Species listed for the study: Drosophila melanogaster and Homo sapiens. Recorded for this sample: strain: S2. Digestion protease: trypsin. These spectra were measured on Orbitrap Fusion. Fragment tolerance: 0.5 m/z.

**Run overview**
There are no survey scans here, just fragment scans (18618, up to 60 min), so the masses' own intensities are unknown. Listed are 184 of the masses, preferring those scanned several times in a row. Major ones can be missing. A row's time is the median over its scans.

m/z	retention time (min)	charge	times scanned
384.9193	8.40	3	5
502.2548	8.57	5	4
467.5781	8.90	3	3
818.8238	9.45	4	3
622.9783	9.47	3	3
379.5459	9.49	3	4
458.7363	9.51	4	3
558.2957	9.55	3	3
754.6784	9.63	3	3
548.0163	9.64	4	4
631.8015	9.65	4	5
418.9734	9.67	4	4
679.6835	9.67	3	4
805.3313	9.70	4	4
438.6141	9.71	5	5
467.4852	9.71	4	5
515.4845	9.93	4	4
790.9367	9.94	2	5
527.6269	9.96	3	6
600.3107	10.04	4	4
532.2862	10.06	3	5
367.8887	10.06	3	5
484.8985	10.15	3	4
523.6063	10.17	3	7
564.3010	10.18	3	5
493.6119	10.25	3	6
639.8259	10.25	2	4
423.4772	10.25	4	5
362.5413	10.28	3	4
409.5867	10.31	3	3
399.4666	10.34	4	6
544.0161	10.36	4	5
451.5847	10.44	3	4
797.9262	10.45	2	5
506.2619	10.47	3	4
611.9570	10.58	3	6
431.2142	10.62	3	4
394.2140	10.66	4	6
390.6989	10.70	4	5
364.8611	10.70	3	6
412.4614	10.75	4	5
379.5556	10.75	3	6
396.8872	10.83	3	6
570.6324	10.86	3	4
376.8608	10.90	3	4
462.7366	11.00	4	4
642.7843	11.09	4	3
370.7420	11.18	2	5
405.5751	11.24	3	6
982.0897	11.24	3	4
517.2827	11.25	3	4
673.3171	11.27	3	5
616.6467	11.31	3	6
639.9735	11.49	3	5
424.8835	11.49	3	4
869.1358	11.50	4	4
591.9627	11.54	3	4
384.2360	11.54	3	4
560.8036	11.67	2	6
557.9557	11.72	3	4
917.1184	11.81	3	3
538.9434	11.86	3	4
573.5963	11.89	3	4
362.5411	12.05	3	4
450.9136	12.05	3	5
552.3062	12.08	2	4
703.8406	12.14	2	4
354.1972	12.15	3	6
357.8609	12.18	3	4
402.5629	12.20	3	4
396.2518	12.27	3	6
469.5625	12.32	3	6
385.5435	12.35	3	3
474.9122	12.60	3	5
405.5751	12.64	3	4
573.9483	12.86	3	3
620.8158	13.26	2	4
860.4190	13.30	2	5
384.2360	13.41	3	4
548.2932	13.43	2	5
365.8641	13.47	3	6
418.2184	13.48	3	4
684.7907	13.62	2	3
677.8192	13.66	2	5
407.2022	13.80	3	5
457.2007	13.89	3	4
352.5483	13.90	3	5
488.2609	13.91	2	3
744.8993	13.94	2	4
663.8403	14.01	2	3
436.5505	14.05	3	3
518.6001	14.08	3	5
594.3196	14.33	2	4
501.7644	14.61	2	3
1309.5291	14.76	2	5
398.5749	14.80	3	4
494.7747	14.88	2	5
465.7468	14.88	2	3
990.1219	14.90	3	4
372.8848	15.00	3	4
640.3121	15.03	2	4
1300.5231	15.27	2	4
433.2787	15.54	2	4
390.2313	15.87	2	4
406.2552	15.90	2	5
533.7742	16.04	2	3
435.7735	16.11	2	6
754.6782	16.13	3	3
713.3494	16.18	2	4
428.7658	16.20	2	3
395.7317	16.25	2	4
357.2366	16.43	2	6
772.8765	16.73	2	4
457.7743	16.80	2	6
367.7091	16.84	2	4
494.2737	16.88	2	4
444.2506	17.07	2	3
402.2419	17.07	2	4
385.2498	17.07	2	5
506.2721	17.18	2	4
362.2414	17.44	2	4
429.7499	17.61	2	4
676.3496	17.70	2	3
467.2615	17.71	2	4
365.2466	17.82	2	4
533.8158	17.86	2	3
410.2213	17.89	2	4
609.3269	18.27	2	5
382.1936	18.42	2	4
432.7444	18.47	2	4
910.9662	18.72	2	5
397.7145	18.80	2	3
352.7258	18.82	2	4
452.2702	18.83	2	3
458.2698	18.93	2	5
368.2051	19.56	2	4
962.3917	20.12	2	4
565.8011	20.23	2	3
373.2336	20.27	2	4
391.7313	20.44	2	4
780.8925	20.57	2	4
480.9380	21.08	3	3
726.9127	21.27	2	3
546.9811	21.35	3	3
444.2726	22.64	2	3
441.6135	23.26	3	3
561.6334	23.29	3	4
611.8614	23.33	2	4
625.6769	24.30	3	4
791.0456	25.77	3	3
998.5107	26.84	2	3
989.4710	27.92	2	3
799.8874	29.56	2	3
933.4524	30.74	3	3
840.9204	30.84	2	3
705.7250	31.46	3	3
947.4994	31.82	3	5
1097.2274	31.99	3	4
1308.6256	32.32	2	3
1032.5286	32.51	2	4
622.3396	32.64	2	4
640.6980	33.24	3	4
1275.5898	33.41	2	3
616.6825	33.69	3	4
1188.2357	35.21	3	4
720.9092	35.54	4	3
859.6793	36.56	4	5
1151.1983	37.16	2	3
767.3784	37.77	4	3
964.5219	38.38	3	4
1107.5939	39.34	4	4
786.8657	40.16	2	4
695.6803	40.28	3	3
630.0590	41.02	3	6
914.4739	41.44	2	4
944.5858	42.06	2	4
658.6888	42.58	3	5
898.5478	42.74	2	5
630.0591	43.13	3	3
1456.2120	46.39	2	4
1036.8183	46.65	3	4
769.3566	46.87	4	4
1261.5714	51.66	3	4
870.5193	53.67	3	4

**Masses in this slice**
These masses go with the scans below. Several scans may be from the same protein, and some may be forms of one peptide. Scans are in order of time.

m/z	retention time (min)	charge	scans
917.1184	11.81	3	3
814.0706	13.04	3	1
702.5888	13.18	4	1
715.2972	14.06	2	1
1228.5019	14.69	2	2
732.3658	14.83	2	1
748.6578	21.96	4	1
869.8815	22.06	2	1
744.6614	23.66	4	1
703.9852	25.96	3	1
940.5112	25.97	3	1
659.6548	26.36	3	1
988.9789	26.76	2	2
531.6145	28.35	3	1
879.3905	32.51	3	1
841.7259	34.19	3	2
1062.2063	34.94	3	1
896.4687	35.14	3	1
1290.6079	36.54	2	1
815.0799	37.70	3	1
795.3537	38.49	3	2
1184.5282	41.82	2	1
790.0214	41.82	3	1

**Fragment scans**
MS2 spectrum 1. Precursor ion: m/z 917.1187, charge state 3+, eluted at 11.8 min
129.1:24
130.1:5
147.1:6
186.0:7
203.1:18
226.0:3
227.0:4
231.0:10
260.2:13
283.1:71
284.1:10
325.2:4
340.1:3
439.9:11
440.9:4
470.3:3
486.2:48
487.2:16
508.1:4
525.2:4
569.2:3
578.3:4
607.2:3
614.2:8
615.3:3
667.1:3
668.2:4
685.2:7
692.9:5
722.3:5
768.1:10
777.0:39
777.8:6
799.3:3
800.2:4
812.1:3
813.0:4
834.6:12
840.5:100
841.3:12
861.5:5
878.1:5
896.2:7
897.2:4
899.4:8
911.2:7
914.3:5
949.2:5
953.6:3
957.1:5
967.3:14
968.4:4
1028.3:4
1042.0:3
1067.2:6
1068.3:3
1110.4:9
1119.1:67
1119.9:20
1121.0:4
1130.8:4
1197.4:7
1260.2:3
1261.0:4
Candidate peptides:
  TEPGKPGAVDSSAPAGGNQNNN[Deamidated]AKPEIK | 45%
  TEPGKPGAVDSSAPAGGNQNN[Deamidated]NAKPEIK | 30%
  TEPGKPGAVDSSAPAGGNQN[Deamidated]NNAKPEIK | 10%
  TEPGKPGAVDSSAPAGGN[Deamidated]QNNNAKPEIK | 5%
Protein: F-box-like/WD repeat-containing protein ebi (ebi, Q95RJ9)
Assignments for the leading candidate: 147.1 -> y1; 203.1 -> a2; 231.0 -> b2; 260.2 -> y2; 486.2 -> y4; 487.2 -> y4 isotope; 614.2 -> y5; 615.3 -> y5 isotope; 685.2 -> y6; 692.9 -> y13^2; 768.1 -> y15-H2O^2 or y15-NH3^2; 777.0 -> y15^2; 800.2 -> y7; 834.6 -> y26-H2O^3 or y26-NH3^3; 840.5 -> y26^3; 861.5 -> b19^2; 899.4 -> y18^2; 914.3 -> y8; 957.1 -> y19^2; 1028.3 -> y9; 1042.0 -> y21^2; 1110.4 -> y23-NH3^2 or y23-H2O^2; 1119.1 -> y23^2; 1197.4 -> b13; 1260.2 -> y26^2

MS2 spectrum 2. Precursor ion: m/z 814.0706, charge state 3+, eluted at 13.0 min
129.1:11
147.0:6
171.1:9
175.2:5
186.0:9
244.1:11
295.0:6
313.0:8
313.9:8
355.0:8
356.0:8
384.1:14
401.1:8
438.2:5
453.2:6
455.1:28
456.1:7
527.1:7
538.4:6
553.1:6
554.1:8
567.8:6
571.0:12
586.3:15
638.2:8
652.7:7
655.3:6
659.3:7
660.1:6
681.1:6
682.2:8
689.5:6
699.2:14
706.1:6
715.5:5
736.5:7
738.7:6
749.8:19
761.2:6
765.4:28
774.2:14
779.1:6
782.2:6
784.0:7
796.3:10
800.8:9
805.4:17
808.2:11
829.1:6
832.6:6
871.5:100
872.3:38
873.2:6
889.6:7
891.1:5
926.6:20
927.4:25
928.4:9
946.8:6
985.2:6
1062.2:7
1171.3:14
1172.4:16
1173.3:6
Candidate peptides:
  QSNAAVQPPSSTTPNSVSGKEEPK | 90%
Protein: Polyhomeotic-proximal chromatin protein (ph-p, P39769)
Assignments: 129.1 -> y1-H2O; 147.0 -> y1; 244.1 -> y2; 313.0 -> b3-NH3; 355.0 -> y3-H2O; 356.0 -> y3-NH3; 384.1 -> b4-NH3; 401.1 -> b4; 455.1 -> b5-NH3; 456.1 -> b5-NH3 isotope; 553.1 -> b6-H2O; 554.1 -> b6-NH3; 571.0 -> b6; 586.3 -> y11^2; 681.1 -> b7-H2O; 682.2 -> b7-NH3; 699.2 -> b7; 765.4 -> y15-H2O^2 or y23-H2O^3; 774.2 -> y7; 779.1 -> b8-NH3; 796.3 -> b8; 808.2 -> parent-H2O^3; 871.5 -> y17^2; 926.6 -> y18-H2O^2; 985.2 -> y19^2; 1171.3 -> y11

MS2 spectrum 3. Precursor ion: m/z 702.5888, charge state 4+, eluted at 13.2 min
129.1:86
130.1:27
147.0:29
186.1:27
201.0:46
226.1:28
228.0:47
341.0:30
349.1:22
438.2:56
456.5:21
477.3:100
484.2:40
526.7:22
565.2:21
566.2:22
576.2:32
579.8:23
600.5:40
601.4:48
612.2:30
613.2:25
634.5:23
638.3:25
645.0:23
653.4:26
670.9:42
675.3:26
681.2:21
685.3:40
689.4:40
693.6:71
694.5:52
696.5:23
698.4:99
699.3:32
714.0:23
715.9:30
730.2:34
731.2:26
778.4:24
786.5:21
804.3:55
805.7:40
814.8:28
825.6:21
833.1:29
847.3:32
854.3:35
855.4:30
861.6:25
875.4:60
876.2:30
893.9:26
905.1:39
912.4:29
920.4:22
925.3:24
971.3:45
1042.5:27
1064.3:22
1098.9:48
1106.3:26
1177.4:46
Candidate peptides:
  KPSAEVLEIEDHGSDTKQEDDHSIK | 99%
Protein: Titin (clone 1.14, B7Z0I8)
Assignments: 129.1 -> y1-H2O; 147.0 -> y1; 226.1 -> b2; 484.2 -> y4; 612.2 -> b6; 675.3 -> b12^2; 714.0 -> y6; 730.2 -> y13^2; 804.3 -> b15^2; 854.3 -> b8; 861.6 -> y23^3; 893.9 -> y24^3; 971.3 -> y8; 1098.9 -> y19^2

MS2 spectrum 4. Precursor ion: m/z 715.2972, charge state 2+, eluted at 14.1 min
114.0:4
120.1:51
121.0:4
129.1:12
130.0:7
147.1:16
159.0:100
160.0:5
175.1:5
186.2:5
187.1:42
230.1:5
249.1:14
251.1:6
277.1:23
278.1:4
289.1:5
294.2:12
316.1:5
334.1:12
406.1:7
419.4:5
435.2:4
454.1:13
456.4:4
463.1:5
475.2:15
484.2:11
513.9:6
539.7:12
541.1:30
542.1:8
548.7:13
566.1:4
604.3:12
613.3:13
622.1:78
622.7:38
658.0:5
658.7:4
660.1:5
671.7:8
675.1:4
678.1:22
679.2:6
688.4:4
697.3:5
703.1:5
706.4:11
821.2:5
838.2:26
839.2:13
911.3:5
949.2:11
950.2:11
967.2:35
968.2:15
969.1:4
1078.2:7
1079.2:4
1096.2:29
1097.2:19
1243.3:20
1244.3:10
Candidate peptides:
  SVFEEC[Carbamidomethyl]HSC[Carbamidomethyl]FK | 99%
Protein: Cytokine-like nuclear factor N-PAC (Ndf, Q8T079)
Assignments: 120.1 -> imm F; 129.1 -> y1-H2O; 147.1 -> y1; 159.0 -> a2; 187.1 -> b2; 277.1 -> y2-NH3; 294.2 -> y2; 316.1 -> b3-H2O; 334.1 -> b3; 435.2 -> a4; 454.1 -> y3; 463.1 -> b4; 475.2 -> y7-H2O^2; 484.2 -> y7^2; 539.7 -> y8-H2O^2; 541.1 -> y4; 542.1 -> y4 isotope; 548.7 -> y8^2; 613.3 -> y9-H2O^2; 622.1 -> y9^2; 660.1 -> y5-H2O; 671.7 -> y10^2; 678.1 -> y5; 679.2 -> y5 isotope; 706.4 -> parent-H2O^2; 821.2 -> y6-NH3; 838.2 -> y6; 839.2 -> y6 isotope; 949.2 -> y7-H2O; 950.2 -> y7-NH3; 967.2 -> y7; 968.2 -> y7 isotope; 1078.2 -> y8-H2O; 1096.2 -> y8; 1097.2 -> y8 isotope; 1243.3 -> y9; 1244.3 -> y9 isotope

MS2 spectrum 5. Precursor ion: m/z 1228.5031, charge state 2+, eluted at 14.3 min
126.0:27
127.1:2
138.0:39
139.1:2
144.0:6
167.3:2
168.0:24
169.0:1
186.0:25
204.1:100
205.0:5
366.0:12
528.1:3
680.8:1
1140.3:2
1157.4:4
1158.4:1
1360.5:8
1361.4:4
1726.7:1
Candidate peptides: none found

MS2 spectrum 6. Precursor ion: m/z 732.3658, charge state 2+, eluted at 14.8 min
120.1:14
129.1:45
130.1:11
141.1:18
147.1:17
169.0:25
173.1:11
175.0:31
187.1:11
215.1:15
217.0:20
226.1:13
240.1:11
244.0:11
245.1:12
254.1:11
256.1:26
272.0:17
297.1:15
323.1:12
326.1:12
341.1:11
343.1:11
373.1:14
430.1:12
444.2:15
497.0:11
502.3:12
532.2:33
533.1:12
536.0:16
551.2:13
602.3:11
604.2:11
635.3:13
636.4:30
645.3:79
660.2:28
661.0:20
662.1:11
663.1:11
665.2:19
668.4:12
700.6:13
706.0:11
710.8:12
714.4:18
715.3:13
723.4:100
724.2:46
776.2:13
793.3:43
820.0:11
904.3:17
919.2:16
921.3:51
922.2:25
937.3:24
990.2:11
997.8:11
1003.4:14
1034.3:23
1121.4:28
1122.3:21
Candidate peptides:
  SSPASLQQNYNVR | 99%
Protein: Transcriptional coactivator yorkie (yki, Q45VV3)
Assignments: 175.0 -> y1; 244.0 -> a3; 254.1 -> b3-H2O; 256.1 -> y2-H2O; 272.0 -> b3; 343.1 -> b4; 430.1 -> b5; 551.2 -> y4; 645.3 -> y11^2; 665.2 -> y5; 723.4 -> parent-H2O^2; 793.3 -> y6; 904.3 -> y7-NH3; 921.3 -> y7; 922.2 -> y7 isotope; 1034.3 -> y8; 1121.4 -> y9; 1122.3 -> y9 isotope

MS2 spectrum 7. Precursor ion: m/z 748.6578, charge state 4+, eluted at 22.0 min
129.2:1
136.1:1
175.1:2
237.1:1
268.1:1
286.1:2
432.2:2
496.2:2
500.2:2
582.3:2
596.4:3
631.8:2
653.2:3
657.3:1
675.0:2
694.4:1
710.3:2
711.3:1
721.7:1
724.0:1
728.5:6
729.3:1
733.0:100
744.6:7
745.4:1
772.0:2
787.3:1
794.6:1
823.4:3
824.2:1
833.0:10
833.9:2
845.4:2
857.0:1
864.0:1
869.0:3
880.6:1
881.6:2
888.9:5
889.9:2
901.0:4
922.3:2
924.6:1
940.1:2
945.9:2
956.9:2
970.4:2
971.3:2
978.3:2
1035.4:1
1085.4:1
Candidate peptides:
  RAPNAIALLDRPVVTRPEAQVIDM[Oxidation]SSR | 99%
Protein: Cytokine-like nuclear factor N-PAC (Ndf, Q8T079)
Assignments: 175.1 -> y1; 582.3 -> b16^3; 596.4 -> b11^2; 653.2 -> y17^3; 823.4 -> y7; 833.0 -> b23^3; 901.0 -> y16^2; 945.9 -> y26^3

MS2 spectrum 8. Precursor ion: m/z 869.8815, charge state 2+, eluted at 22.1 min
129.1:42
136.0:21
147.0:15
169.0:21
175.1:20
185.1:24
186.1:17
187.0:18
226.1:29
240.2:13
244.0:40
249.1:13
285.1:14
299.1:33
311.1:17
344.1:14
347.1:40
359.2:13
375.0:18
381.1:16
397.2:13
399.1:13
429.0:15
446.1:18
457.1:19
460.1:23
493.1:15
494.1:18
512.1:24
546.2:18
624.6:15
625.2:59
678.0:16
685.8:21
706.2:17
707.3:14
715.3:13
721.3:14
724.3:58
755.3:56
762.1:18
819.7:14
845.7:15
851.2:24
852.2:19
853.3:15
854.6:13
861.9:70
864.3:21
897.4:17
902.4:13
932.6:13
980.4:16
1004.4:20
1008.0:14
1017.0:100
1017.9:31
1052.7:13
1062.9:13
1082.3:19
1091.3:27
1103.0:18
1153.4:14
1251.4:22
Candidate peptides:
  AGDMIC[Carbamidomethyl]SEC[Carbamidomethyl]GLVVGDR | 99%
Protein: Transcription initiation factor IIB (TfIIB, P29052)
Assignments: 129.1 -> b2; 175.1 -> y1; 226.1 -> b3-H2O; 244.0 -> b3; 347.1 -> y3; 375.0 -> b4; 446.1 -> y4; 460.1 -> a5; 546.2 -> y10^2; 715.3 -> y7; 864.3 -> b8; 1004.4 -> y9; 1091.3 -> y10; 1251.4 -> y11

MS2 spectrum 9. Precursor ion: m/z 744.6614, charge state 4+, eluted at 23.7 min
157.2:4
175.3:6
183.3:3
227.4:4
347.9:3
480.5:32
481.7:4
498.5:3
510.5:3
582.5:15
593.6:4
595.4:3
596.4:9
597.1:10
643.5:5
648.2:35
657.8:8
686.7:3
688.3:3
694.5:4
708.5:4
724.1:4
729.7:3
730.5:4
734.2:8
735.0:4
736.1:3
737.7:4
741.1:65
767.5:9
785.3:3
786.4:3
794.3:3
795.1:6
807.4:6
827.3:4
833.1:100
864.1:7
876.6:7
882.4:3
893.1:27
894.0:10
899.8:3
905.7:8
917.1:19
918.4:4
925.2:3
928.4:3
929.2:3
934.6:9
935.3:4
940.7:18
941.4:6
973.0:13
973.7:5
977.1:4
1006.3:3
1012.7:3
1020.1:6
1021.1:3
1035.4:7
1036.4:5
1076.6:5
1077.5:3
Relative to scan 7, this peptide measures about 15.99 Da lighter. The peaks in common include that scan's b11^2 and b23^3. Shifted by that mass, divided by the ion's charge: scan 7's y16^2 to 893.1, y26^3 to 940.7.
Candidate peptides:
  RAPNAIALLDRPVVTRPEAQVIDMSSR | 99%
Protein: Cytokine-like nuclear factor N-PAC (Ndf, Q8T079)
Assignments: 480.5 -> y4; 481.7 -> y4 isotope; 596.4 -> b11^2; 657.8 -> b18^3; 833.1 -> b23^3; 893.1 -> y16^2; 917.1 -> y25^3; 918.4 -> y8-NH3; 934.6 -> b26^3 or y26-H2O^3; 935.3 -> y8; 940.7 -> y26^3; 1006.3 -> y9

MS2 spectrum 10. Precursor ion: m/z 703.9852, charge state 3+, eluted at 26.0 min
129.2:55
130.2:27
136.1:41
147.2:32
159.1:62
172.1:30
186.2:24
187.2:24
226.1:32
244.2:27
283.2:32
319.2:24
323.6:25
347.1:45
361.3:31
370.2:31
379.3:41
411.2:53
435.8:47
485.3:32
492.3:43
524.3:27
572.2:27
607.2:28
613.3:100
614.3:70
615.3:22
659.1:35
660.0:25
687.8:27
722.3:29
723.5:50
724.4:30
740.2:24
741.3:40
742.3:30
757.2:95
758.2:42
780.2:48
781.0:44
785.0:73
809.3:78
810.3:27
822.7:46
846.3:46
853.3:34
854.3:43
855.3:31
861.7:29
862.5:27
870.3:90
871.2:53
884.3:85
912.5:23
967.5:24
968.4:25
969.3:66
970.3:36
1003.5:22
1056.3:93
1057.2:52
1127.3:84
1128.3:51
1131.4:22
Candidate peptides:
  WC[Carbamidomethyl]PQGQLLASC[Carbamidomethyl]SDDMTLK | 99%
Protein: F-box-like/WD repeat-containing protein ebi (ebi, Q95RJ9)
Assignments: 159.1 -> imm W; 347.1 -> b2; 361.3 -> y3; 485.3 -> y8^2; 492.3 -> y4; 572.2 -> b4; 607.2 -> y5; 722.3 -> y6; 740.2 -> b6-NH3; 741.3 -> y13^2; 757.2 -> b6; 758.2 -> b6 isotope; 809.3 -> y7; 810.3 -> y7 isotope; 870.3 -> b7; 871.2 -> b7 isotope; 969.3 -> y8; 970.3 -> y8 isotope; 1056.3 -> y9; 1057.2 -> y9 isotope; 1127.3 -> y10; 1128.3 -> y10 isotope

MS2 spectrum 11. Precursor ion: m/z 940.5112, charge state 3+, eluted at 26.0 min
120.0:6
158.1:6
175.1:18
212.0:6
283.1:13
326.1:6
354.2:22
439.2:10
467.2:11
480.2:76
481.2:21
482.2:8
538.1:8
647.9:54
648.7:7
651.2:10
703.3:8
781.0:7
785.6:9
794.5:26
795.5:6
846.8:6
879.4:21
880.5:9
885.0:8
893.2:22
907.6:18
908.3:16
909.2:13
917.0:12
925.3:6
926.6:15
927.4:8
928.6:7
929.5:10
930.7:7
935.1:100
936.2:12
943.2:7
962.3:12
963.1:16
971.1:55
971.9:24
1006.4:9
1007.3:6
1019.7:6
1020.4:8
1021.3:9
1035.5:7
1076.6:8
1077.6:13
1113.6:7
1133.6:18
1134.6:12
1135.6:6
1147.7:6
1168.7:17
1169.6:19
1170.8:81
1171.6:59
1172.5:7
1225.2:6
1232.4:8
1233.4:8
Relative to scan 9, the neutral mass is about 156.10 Da lighter. Recurring here: that scan's y4, y9, y16^2 and y25^3.
Candidate peptides:
  APNAIALLDRPVVTRPEAQVIDMSSR | 99%
Protein: Cytokine-like nuclear factor N-PAC (Ndf, Q8T079)
Assignments: 158.1 -> y1-NH3; 175.1 -> y1; 283.1 -> b3; 354.2 -> b4; 439.2 -> a5; 467.2 -> b5; 480.2 -> y4; 481.2 -> y4 isotope; 647.9 -> y17^3; 651.2 -> b7; 785.6 -> b15-H2O^2; 794.5 -> b15^2; 879.4 -> b9; 880.5 -> b9 isotope; 893.2 -> y16^2; 907.6 -> b17^2; 917.0 -> y25^3; 943.2 -> b18^2; 971.1 -> y17^2; 1006.4 -> y9; 1007.3 -> y9 isotope; 1019.7 -> y18-H2O^2; 1035.5 -> b10; 1113.6 -> b21^2; 1170.8 -> b22^2

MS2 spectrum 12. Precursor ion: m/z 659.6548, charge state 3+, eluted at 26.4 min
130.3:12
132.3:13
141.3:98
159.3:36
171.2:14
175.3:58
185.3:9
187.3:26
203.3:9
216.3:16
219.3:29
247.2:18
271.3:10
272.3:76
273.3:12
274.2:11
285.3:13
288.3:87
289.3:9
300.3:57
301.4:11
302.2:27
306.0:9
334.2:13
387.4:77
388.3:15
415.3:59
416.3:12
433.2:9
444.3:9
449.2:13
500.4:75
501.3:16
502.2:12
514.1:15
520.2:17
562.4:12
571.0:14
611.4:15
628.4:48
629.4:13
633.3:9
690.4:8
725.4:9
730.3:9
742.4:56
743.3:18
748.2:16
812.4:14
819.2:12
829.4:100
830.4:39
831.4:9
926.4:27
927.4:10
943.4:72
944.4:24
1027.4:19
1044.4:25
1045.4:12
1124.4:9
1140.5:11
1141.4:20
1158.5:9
Candidate peptides:
  IWDMSDANTNSNQLVLR | 99%
Protein: F-box-like/WD repeat-containing protein ebi (ebi, Q95RJ9)
Assignments: 159.3 -> imm W; 175.3 -> y1; 272.3 -> a2; 288.3 -> y2; 300.3 -> b2; 387.4 -> y3; 388.3 -> y3 isotope; 415.3 -> b3; 416.3 -> b3 isotope; 500.4 -> y4; 501.3 -> y4 isotope; 611.4 -> y5-NH3; 628.4 -> y5; 629.4 -> y5 isotope; 633.3 -> b5; 725.4 -> y6-NH3; 730.3 -> b6-H2O or b13-H2O^2; 742.4 -> y6; 743.3 -> y6 isotope; 748.2 -> b6; 819.2 -> b7; 829.4 -> y7; 830.4 -> y7 isotope; 943.4 -> y8; 944.4 -> y8 isotope

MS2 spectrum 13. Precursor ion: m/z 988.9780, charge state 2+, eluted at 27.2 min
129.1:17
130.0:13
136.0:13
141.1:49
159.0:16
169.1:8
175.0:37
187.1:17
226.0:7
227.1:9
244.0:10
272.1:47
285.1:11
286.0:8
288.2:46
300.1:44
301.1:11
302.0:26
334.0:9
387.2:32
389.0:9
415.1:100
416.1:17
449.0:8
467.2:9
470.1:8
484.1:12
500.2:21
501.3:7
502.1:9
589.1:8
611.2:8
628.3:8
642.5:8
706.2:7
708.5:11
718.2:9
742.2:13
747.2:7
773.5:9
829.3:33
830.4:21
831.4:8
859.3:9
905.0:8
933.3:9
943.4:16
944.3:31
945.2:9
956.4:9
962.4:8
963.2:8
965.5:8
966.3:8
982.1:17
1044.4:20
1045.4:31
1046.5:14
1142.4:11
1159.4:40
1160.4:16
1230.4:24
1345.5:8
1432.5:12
The same neutral mass as scan 12, at another charge. Recurring here: that scan's b3, y1, y2, y3, y4, y5, y7 and y8.
Candidate peptides:
  IWDMSDANTNSNQLVLR | 99%
Protein: F-box-like/WD repeat-containing protein ebi (ebi, Q95RJ9)
Assignments: 159.0 -> imm W; 175.0 -> y1; 272.1 -> a2; 288.2 -> y2; 300.1 -> b2; 387.2 -> y3; 415.1 -> b3; 416.1 -> b3 isotope; 500.2 -> y4; 501.3 -> y4 isotope; 628.3 -> y5; 829.3 -> y7; 830.4 -> y7 isotope; 933.3 -> b8; 943.4 -> y8; 1044.4 -> y9

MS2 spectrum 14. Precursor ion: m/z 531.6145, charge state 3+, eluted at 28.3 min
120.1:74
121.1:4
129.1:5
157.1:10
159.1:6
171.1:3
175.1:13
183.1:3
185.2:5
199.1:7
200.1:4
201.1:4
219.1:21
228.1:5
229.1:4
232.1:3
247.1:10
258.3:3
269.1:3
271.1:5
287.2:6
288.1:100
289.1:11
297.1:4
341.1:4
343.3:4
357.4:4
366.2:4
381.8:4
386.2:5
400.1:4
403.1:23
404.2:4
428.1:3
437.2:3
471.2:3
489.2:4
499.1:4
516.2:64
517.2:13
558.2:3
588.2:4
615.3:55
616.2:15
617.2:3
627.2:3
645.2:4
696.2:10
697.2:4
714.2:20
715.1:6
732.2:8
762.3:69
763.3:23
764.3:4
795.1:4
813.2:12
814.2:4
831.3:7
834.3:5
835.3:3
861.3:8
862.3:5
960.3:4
Candidate peptides:
  VGASASDGSVFVLDLR | 99%
Protein: F-box-like/WD repeat-containing protein ebi (ebi, Q95RJ9)
Assignments: 120.1 -> imm F; 129.1 -> a2; 157.1 -> b2; 175.1 -> y1; 228.1 -> b3; 271.1 -> y2-NH3; 288.1 -> y2; 297.1 -> b4-H2O; 403.1 -> y3; 404.2 -> y3 isotope; 516.2 -> y4; 517.2 -> y4 isotope; 588.2 -> b7; 615.3 -> y5; 616.2 -> y5 isotope; 627.2 -> b8-H2O; 645.2 -> b8; 714.2 -> b9-H2O; 715.1 -> b9-H2O isotope; 732.2 -> b9; 762.3 -> y6; 763.3 -> y6 isotope; 831.3 -> b10; 861.3 -> y7; 862.3 -> y7 isotope

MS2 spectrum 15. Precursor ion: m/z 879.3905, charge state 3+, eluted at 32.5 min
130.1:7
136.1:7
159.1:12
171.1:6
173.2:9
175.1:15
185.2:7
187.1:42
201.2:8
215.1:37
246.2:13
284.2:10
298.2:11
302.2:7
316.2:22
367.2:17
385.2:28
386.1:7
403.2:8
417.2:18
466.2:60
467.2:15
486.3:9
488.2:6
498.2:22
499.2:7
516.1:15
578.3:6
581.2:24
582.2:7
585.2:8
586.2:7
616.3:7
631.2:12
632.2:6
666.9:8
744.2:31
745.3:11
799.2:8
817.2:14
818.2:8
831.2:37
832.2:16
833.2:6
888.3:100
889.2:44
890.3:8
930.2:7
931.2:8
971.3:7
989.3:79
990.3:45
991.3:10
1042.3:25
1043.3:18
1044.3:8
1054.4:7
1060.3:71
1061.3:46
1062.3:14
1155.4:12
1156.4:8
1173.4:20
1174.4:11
Candidate peptides:
  DVTSLDWNC[Carbamidomethyl]DGSLLATGSYDGYAR | 99%
Protein: F-box-like/WD repeat-containing protein ebi (ebi, Q95RJ9)
Assignments: 136.1 -> imm Y; 159.1 -> imm W; 175.1 -> y1; 187.1 -> a2; 215.1 -> b2; 246.2 -> y2; 316.2 -> b3 or b6^2; 385.2 -> b4-H2O; 386.1 -> b4-H2O isotope; 403.2 -> b4; 466.2 -> y4; 467.2 -> y4 isotope; 488.2 -> a5; 498.2 -> b5-H2O; 499.2 -> b5-H2O isotope; 516.1 -> b5; 581.2 -> y5; 582.2 -> y5 isotope; 631.2 -> b6; 632.2 -> b6 isotope; 666.9 -> b12-H2O^2; 744.2 -> y6; 745.3 -> y6 isotope; 799.2 -> b7-H2O; 817.2 -> b7; 818.2 -> b7 isotope; 831.2 -> y7; 832.2 -> y7 isotope; 888.3 -> y8; 889.2 -> y8 isotope; 931.2 -> b8; 971.3 -> y9-H2O; 989.3 -> y9; 990.3 -> y9 isotope; 1042.3 -> y10-H2O; 1043.3 -> y10-H2O isotope; 1060.3 -> y10; 1061.3 -> y10 isotope; 1155.4 -> y11-H2O; 1173.4 -> y11; 1174.4 -> y11 isotope

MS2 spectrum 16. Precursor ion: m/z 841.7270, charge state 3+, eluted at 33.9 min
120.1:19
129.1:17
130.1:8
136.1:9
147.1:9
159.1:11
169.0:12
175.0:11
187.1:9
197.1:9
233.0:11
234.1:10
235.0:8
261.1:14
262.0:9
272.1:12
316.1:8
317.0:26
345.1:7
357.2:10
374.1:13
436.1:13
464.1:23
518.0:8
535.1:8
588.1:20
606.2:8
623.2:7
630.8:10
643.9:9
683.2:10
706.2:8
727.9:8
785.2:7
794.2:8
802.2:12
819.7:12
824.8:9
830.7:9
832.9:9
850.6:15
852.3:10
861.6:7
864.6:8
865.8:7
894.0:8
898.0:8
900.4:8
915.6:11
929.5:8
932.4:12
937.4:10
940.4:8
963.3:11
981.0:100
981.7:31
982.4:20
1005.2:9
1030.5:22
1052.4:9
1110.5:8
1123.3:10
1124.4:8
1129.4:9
Candidate peptides:
  DSNFVPYIVDLHC[Carbamidomethyl]DLETC[Carbamidomethyl]LGR | 99%
Protein: YLP motif-containing protein 1 (ZAP3, M9NGY4)
Assignments: 120.1 -> imm F; 136.1 -> imm Y; 175.0 -> y1; 317.0 -> b3; 345.1 -> y3; 436.1 -> a4; 464.1 -> b4; 588.1 -> y5-H2O; 606.2 -> y5; 623.2 -> b11-H2O^2; 630.8 -> y10^2; 785.2 -> y13-H2O^2; 794.2 -> y13^2; 932.4 -> y15^2; 963.3 -> y8; 981.0 -> y16^2; 1030.5 -> y17^2; 1123.3 -> y9; 1124.4 -> y9 isotope

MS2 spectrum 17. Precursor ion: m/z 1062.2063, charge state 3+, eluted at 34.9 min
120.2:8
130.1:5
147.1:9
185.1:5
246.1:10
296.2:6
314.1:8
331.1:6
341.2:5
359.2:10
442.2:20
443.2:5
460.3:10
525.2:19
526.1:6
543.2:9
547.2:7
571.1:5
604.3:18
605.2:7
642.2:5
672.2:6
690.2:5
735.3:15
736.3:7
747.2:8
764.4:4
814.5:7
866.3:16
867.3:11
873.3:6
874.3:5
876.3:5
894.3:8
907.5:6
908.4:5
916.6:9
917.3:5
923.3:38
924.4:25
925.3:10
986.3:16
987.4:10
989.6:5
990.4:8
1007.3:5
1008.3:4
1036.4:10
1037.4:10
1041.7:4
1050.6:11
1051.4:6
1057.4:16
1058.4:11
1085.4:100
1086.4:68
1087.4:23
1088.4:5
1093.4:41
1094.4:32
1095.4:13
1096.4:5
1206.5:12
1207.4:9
Candidate peptides:
  SNTLADRDIVPSEQTFGFLGLGMMGSTIVK | 99%
Protein: Cytokine-like nuclear factor N-PAC (Ndf, Q8T079)
Assignments: 147.1 -> y1; 246.1 -> y2; 341.2 -> y3-H2O; 359.2 -> y3; 442.2 -> y4-H2O; 460.3 -> y4; 543.2 -> b10^2; 547.2 -> y5; 604.3 -> y6; 605.2 -> y6 isotope; 735.3 -> y7; 736.3 -> y7 isotope; 814.5 -> b15^2; 866.3 -> y8; 867.3 -> y8 isotope; 873.3 -> b8; 907.5 -> b17-H2O^2; 916.6 -> b17^2; 923.3 -> y9; 924.4 -> y9 isotope; 986.3 -> b9; 987.4 -> b9 isotope; 990.4 -> b18^2; 1036.4 -> y10; 1050.6 -> y20^2; 1057.4 -> a10; 1085.4 -> b10; 1086.4 -> b10 isotope; 1093.4 -> y11; 1094.4 -> y11 isotope; 1206.5 -> y12; 1207.4 -> y12 isotope

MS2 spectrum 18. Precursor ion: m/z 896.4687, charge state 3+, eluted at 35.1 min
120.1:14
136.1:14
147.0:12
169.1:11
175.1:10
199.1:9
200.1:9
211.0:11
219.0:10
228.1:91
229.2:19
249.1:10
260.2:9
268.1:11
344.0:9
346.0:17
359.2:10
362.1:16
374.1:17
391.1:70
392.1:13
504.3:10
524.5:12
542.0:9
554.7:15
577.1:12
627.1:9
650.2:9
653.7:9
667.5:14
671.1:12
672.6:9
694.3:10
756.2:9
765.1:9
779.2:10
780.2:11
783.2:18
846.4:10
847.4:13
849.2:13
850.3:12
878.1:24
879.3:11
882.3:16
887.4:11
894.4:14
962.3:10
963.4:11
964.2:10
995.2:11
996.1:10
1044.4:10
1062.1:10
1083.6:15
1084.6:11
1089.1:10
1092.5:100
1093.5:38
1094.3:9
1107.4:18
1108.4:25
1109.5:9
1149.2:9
Candidate peptides:
  INYLPAVEDSIHNILLVC[Carbamidomethyl]NFSQK | 99%
Protein: Patronin (Patronin, A1ZAU8)
Assignments: 120.1 -> imm F; 136.1 -> imm Y; 147.0 -> y1; 211.0 -> b2-NH3; 228.1 -> b2; 362.1 -> y3; 374.1 -> b3-NH3; 391.1 -> b3; 392.1 -> b3 isotope; 504.3 -> b4; 554.7 -> y9^2; 783.2 -> y6; 847.4 -> b15^2; 882.3 -> y7; 894.4 -> y15^2 or b16-H2O^2; 1092.5 -> y19^2; 1108.4 -> y9; 1109.5 -> y9 isotope; 1149.2 -> y20^2

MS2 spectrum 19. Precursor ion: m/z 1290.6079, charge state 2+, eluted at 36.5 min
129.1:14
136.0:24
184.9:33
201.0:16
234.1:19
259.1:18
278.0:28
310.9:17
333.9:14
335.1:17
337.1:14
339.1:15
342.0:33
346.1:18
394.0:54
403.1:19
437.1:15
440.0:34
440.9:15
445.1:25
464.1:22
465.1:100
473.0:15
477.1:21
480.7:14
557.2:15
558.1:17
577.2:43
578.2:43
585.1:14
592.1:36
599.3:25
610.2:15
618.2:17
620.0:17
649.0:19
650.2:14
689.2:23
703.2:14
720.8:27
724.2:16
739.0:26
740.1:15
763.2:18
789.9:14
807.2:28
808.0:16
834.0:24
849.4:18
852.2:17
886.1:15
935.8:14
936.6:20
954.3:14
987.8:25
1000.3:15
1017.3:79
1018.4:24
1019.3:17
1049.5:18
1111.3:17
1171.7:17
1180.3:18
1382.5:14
Candidate peptides:
  TDYTEELFSISNYPLSAAIAC[Carbamidomethyl]SK | 99%
Protein: Ribosomal RNA small subunit methyltransferase NEP1 (CG3527, Q9W4J5)
Assignments: 129.1 -> y1-H2O; 136.0 -> imm Y; 234.1 -> y2; 394.0 -> y3; 465.1 -> y4; 578.2 -> y5; 592.1 -> b5-H2O; 610.2 -> b5; 649.0 -> y6; 703.2 -> y7-NH3; 739.0 -> b6; 740.1 -> b6 isotope; 807.2 -> y8; 808.0 -> y8 isotope; 852.2 -> b7; 1000.3 -> y10-NH3; 1017.3 -> y10; 1018.4 -> y10 isotope; 1180.3 -> y11; 1382.5 -> b12-H2O

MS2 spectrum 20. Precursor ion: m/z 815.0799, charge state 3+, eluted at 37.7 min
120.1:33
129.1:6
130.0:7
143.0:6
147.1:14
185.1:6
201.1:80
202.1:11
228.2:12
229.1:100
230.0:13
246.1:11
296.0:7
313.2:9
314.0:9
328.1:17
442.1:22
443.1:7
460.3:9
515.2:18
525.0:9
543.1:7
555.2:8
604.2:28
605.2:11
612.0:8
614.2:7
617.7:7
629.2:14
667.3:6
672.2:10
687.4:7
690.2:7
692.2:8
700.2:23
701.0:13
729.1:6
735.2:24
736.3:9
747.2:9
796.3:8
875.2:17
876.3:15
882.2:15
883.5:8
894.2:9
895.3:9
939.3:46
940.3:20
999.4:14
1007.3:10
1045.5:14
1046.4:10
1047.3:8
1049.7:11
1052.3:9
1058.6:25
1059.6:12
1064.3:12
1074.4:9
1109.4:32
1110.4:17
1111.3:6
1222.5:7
Compared with scan 17, this peptide measures about 741.38 Da lighter. Recurring here: that scan's y1, y2, y4, y6 and y7.
Candidate peptides:
  DIVPSEQTFGFLGLGM[Oxidation]MGSTIVK | 80%
  DIVPSEQTFGFLGLGMM[Oxidation]GSTIVK | 15%
Protein: Cytokine-like nuclear factor N-PAC (Ndf, Q8T079)
Assignments for the leading candidate: 120.1 -> imm F; 130.0 -> y1-NH3; 147.1 -> y1; 201.1 -> a2; 229.1 -> b2; 246.1 -> y2; 328.1 -> b3; 442.1 -> y4-H2O or y8^2; 460.3 -> y4; 555.2 -> y11^2; 604.2 -> y6; 605.2 -> y6 isotope; 612.0 -> y12^2; 687.4 -> b13-H2O^2; 735.2 -> y7; 736.3 -> y7 isotope; 882.2 -> y8; 939.3 -> y9; 940.3 -> y9 isotope; 999.4 -> b9-H2O; 1052.3 -> y10; 1058.6 -> y20^2; 1074.4 -> b10; 1109.4 -> y11; 1110.4 -> y11 isotope; 1222.5 -> y12

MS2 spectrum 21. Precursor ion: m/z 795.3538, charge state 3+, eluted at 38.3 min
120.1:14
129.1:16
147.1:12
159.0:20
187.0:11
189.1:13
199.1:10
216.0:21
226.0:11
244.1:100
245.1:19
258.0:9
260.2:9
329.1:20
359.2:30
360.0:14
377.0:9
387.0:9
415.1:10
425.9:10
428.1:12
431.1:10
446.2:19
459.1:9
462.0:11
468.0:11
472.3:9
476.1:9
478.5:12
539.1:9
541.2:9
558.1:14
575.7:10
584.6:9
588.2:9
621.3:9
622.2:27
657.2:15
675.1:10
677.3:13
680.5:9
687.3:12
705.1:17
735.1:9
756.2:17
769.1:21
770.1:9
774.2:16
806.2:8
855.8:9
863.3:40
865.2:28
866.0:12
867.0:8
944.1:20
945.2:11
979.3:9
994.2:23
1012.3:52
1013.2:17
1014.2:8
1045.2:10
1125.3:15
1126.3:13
Candidate peptides:
  DTPM[Oxidation]DVVEAADVIFC[Carbamidomethyl]C[Carbamidomethyl]VSDPK | 99%
Protein: Cytokine-like nuclear factor N-PAC (Ndf, Q8T079)
Assignments: 120.1 -> imm F; 147.1 -> y1; 226.0 -> y2-H2O; 244.1 -> y2; 359.2 -> y3; 428.1 -> y4-H2O; 446.2 -> y4; 558.1 -> b5-H2O; 621.3 -> b12-H2O^2; 675.1 -> b6; 705.1 -> y6; 756.2 -> b7-H2O; 774.2 -> b7; 865.2 -> y7; 866.0 -> y7 isotope; 994.2 -> y8-H2O; 1012.3 -> y8; 1045.2 -> b10; 1125.3 -> y9; 1126.3 -> y9 isotope

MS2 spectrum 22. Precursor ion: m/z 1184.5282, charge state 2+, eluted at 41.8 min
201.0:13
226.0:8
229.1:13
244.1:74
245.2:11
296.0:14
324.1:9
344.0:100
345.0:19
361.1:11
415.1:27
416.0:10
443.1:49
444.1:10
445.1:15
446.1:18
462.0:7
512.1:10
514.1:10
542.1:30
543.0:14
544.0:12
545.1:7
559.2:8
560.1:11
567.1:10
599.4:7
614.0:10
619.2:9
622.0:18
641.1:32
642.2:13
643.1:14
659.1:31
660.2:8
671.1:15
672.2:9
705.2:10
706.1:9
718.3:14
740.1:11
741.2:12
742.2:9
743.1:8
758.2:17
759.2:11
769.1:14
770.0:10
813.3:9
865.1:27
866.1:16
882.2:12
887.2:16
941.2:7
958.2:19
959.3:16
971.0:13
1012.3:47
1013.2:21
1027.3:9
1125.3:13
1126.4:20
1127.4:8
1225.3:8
Against scan 21, this peptide measures about 16.00 Da lighter. Recurring here: scan 21's y2, y4, y6, y7, y8 and y9. Moved by the same mass: scan 21's b6 to 659.1, b7 to 758.2.
Candidate peptides:
  DTPMDVVEAADVIFC[Carbamidomethyl]C[Carbamidomethyl]VSDPK | 99%
Protein: Cytokine-like nuclear factor N-PAC (Ndf, Q8T079)
Assignments: 226.0 -> y2-H2O; 244.1 -> y2; 296.0 -> b3-H2O; 445.1 -> b4; 446.1 -> y4; 542.1 -> b5-H2O; 543.0 -> b5-H2O isotope; 545.1 -> y5; 560.1 -> b5; 641.1 -> b6-H2O; 642.2 -> b6-H2O isotope; 659.1 -> b6; 660.2 -> b6 isotope; 705.2 -> y6; 740.1 -> b7-H2O; 741.2 -> y13^2 or b7-NH3; 758.2 -> b7; 865.1 -> y7; 866.1 -> y7 isotope; 887.2 -> b8; 941.2 -> b9-NH3; 958.2 -> b9; 1012.3 -> y8; 1013.2 -> y8 isotope; 1125.3 -> y9; 1126.4 -> b11-H2O; 1127.4 -> b11-H2O isotope; 1225.3 -> b12-H2O

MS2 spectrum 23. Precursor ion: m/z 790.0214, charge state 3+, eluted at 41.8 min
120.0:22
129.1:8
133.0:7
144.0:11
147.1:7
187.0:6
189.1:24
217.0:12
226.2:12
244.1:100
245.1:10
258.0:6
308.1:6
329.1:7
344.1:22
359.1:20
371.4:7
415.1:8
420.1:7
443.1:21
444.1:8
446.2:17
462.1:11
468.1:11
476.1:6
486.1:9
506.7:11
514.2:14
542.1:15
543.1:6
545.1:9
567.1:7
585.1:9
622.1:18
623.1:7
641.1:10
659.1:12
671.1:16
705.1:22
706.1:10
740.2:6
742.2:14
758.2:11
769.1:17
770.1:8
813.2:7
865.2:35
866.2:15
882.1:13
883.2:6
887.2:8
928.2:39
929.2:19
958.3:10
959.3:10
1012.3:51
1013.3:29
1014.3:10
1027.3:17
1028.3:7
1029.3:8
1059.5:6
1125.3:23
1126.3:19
The same neutral mass as scan 22, at another charge and at about the same time. Recurring here: scan 22's b9, y2, y4, y5, y6, y7, y8 and y9.
Candidate peptides:
  DTPMDVVEAADVIFC[Carbamidomethyl]C[Carbamidomethyl]VSDPK | 99%
Protein: Cytokine-like nuclear factor N-PAC (Ndf, Q8T079)
Assignments: 120.0 -> imm F; 147.1 -> y1; 189.1 -> a2; 217.0 -> b2; 244.1 -> y2; 359.1 -> y3; 446.2 -> y4; 542.1 -> b5-H2O; 543.1 -> b5-H2O isotope; 545.1 -> y5; 622.1 -> b12^2; 641.1 -> b6-H2O; 659.1 -> b6; 705.1 -> y6; 706.1 -> y6 isotope; 740.2 -> b7-H2O; 758.2 -> b7; 865.2 -> y7; 866.2 -> y7 isotope; 887.2 -> b8; 958.3 -> b9; 1012.3 -> y8; 1013.3 -> y8 isotope; 1029.3 -> b10; 1125.3 -> y9; 1126.3 -> y9 isotope

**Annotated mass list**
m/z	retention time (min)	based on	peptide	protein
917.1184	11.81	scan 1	TEPGKPGAVDSSAPAGGNQNNN[Deamidated]AKPEIK (site uncertain)	ebi
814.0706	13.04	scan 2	QSNAAVQPPSSTTPNSVSGKEEPK	ph-p
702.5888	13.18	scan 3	KPSAEVLEIEDHGSDTKQEDDHSIK	clone 1.14
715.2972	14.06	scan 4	SVFEEC[Carbamidomethyl]HSC[Carbamidomethyl]FK	Ndf
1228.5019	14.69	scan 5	no label	-
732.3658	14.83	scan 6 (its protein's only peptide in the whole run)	SSPASLQQNYNVR	yki (rests on one peptide)
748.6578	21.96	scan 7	RAPNAIALLDRPVVTRPEAQVIDM[Oxidation]SSR	Ndf
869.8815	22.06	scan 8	AGDMIC[Carbamidomethyl]SEC[Carbamidomethyl]GLVVGDR	TfIIB
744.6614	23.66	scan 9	RAPNAIALLDRPVVTRPEAQVIDMSSR	Ndf
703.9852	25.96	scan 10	WC[Carbamidomethyl]PQGQLLASC[Carbamidomethyl]SDDMTLK	ebi
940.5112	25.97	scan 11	APNAIALLDRPVVTRPEAQVIDMSSR	Ndf
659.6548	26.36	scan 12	IWDMSDANTNSNQLVLR	ebi
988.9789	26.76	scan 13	IWDMSDANTNSNQLVLR	ebi
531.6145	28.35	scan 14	VGASASDGSVFVLDLR	ebi
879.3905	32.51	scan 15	DVTSLDWNC[Carbamidomethyl]DGSLLATGSYDGYAR	ebi
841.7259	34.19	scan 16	DSNFVPYIVDLHC[Carbamidomethyl]DLETC[Carbamidomethyl]LGR	ZAP3
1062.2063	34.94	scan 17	SNTLADRDIVPSEQTFGFLGLGMMGSTIVK	Ndf
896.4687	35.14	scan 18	INYLPAVEDSIHNILLVC[Carbamidomethyl]NFSQK	Patronin
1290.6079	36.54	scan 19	TDYTEELFSISNYPLSAAIAC[Carbamidomethyl]SK	CG3527
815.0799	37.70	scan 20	DIVPSEQTFGFLGLGM[Oxidation]MGSTIVK (site uncertain)	Ndf
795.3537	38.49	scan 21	DTPM[Oxidation]DVVEAADVIFC[Carbamidomethyl]C[Carbamidomethyl]VSDPK	Ndf
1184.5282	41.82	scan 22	DTPMDVVEAADVIFC[Carbamidomethyl]C[Carbamidomethyl]VSDPK	Ndf
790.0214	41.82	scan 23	DTPMDVVEAADVIFC[Carbamidomethyl]C[Carbamidomethyl]VSDPK	Ndf

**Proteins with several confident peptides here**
- Scans 1, 10, 12, 13, 14 and 15: 5 peptides of F-box-like/WD repeat-containing protein ebi (ebi, Q95RJ9). These scans cover residues 98-125, 381-397, 412-435, 542-559 and 683-698 of its 700 residues.
- Scans 4, 7, 9, 11, 17, 20, 21, 22 and 23: 6 peptides of Cytokine-like nuclear factor N-PAC (Ndf, Q8T079). These scans cover residues 276-332, 363-383 and 457-467 of its 602 residues.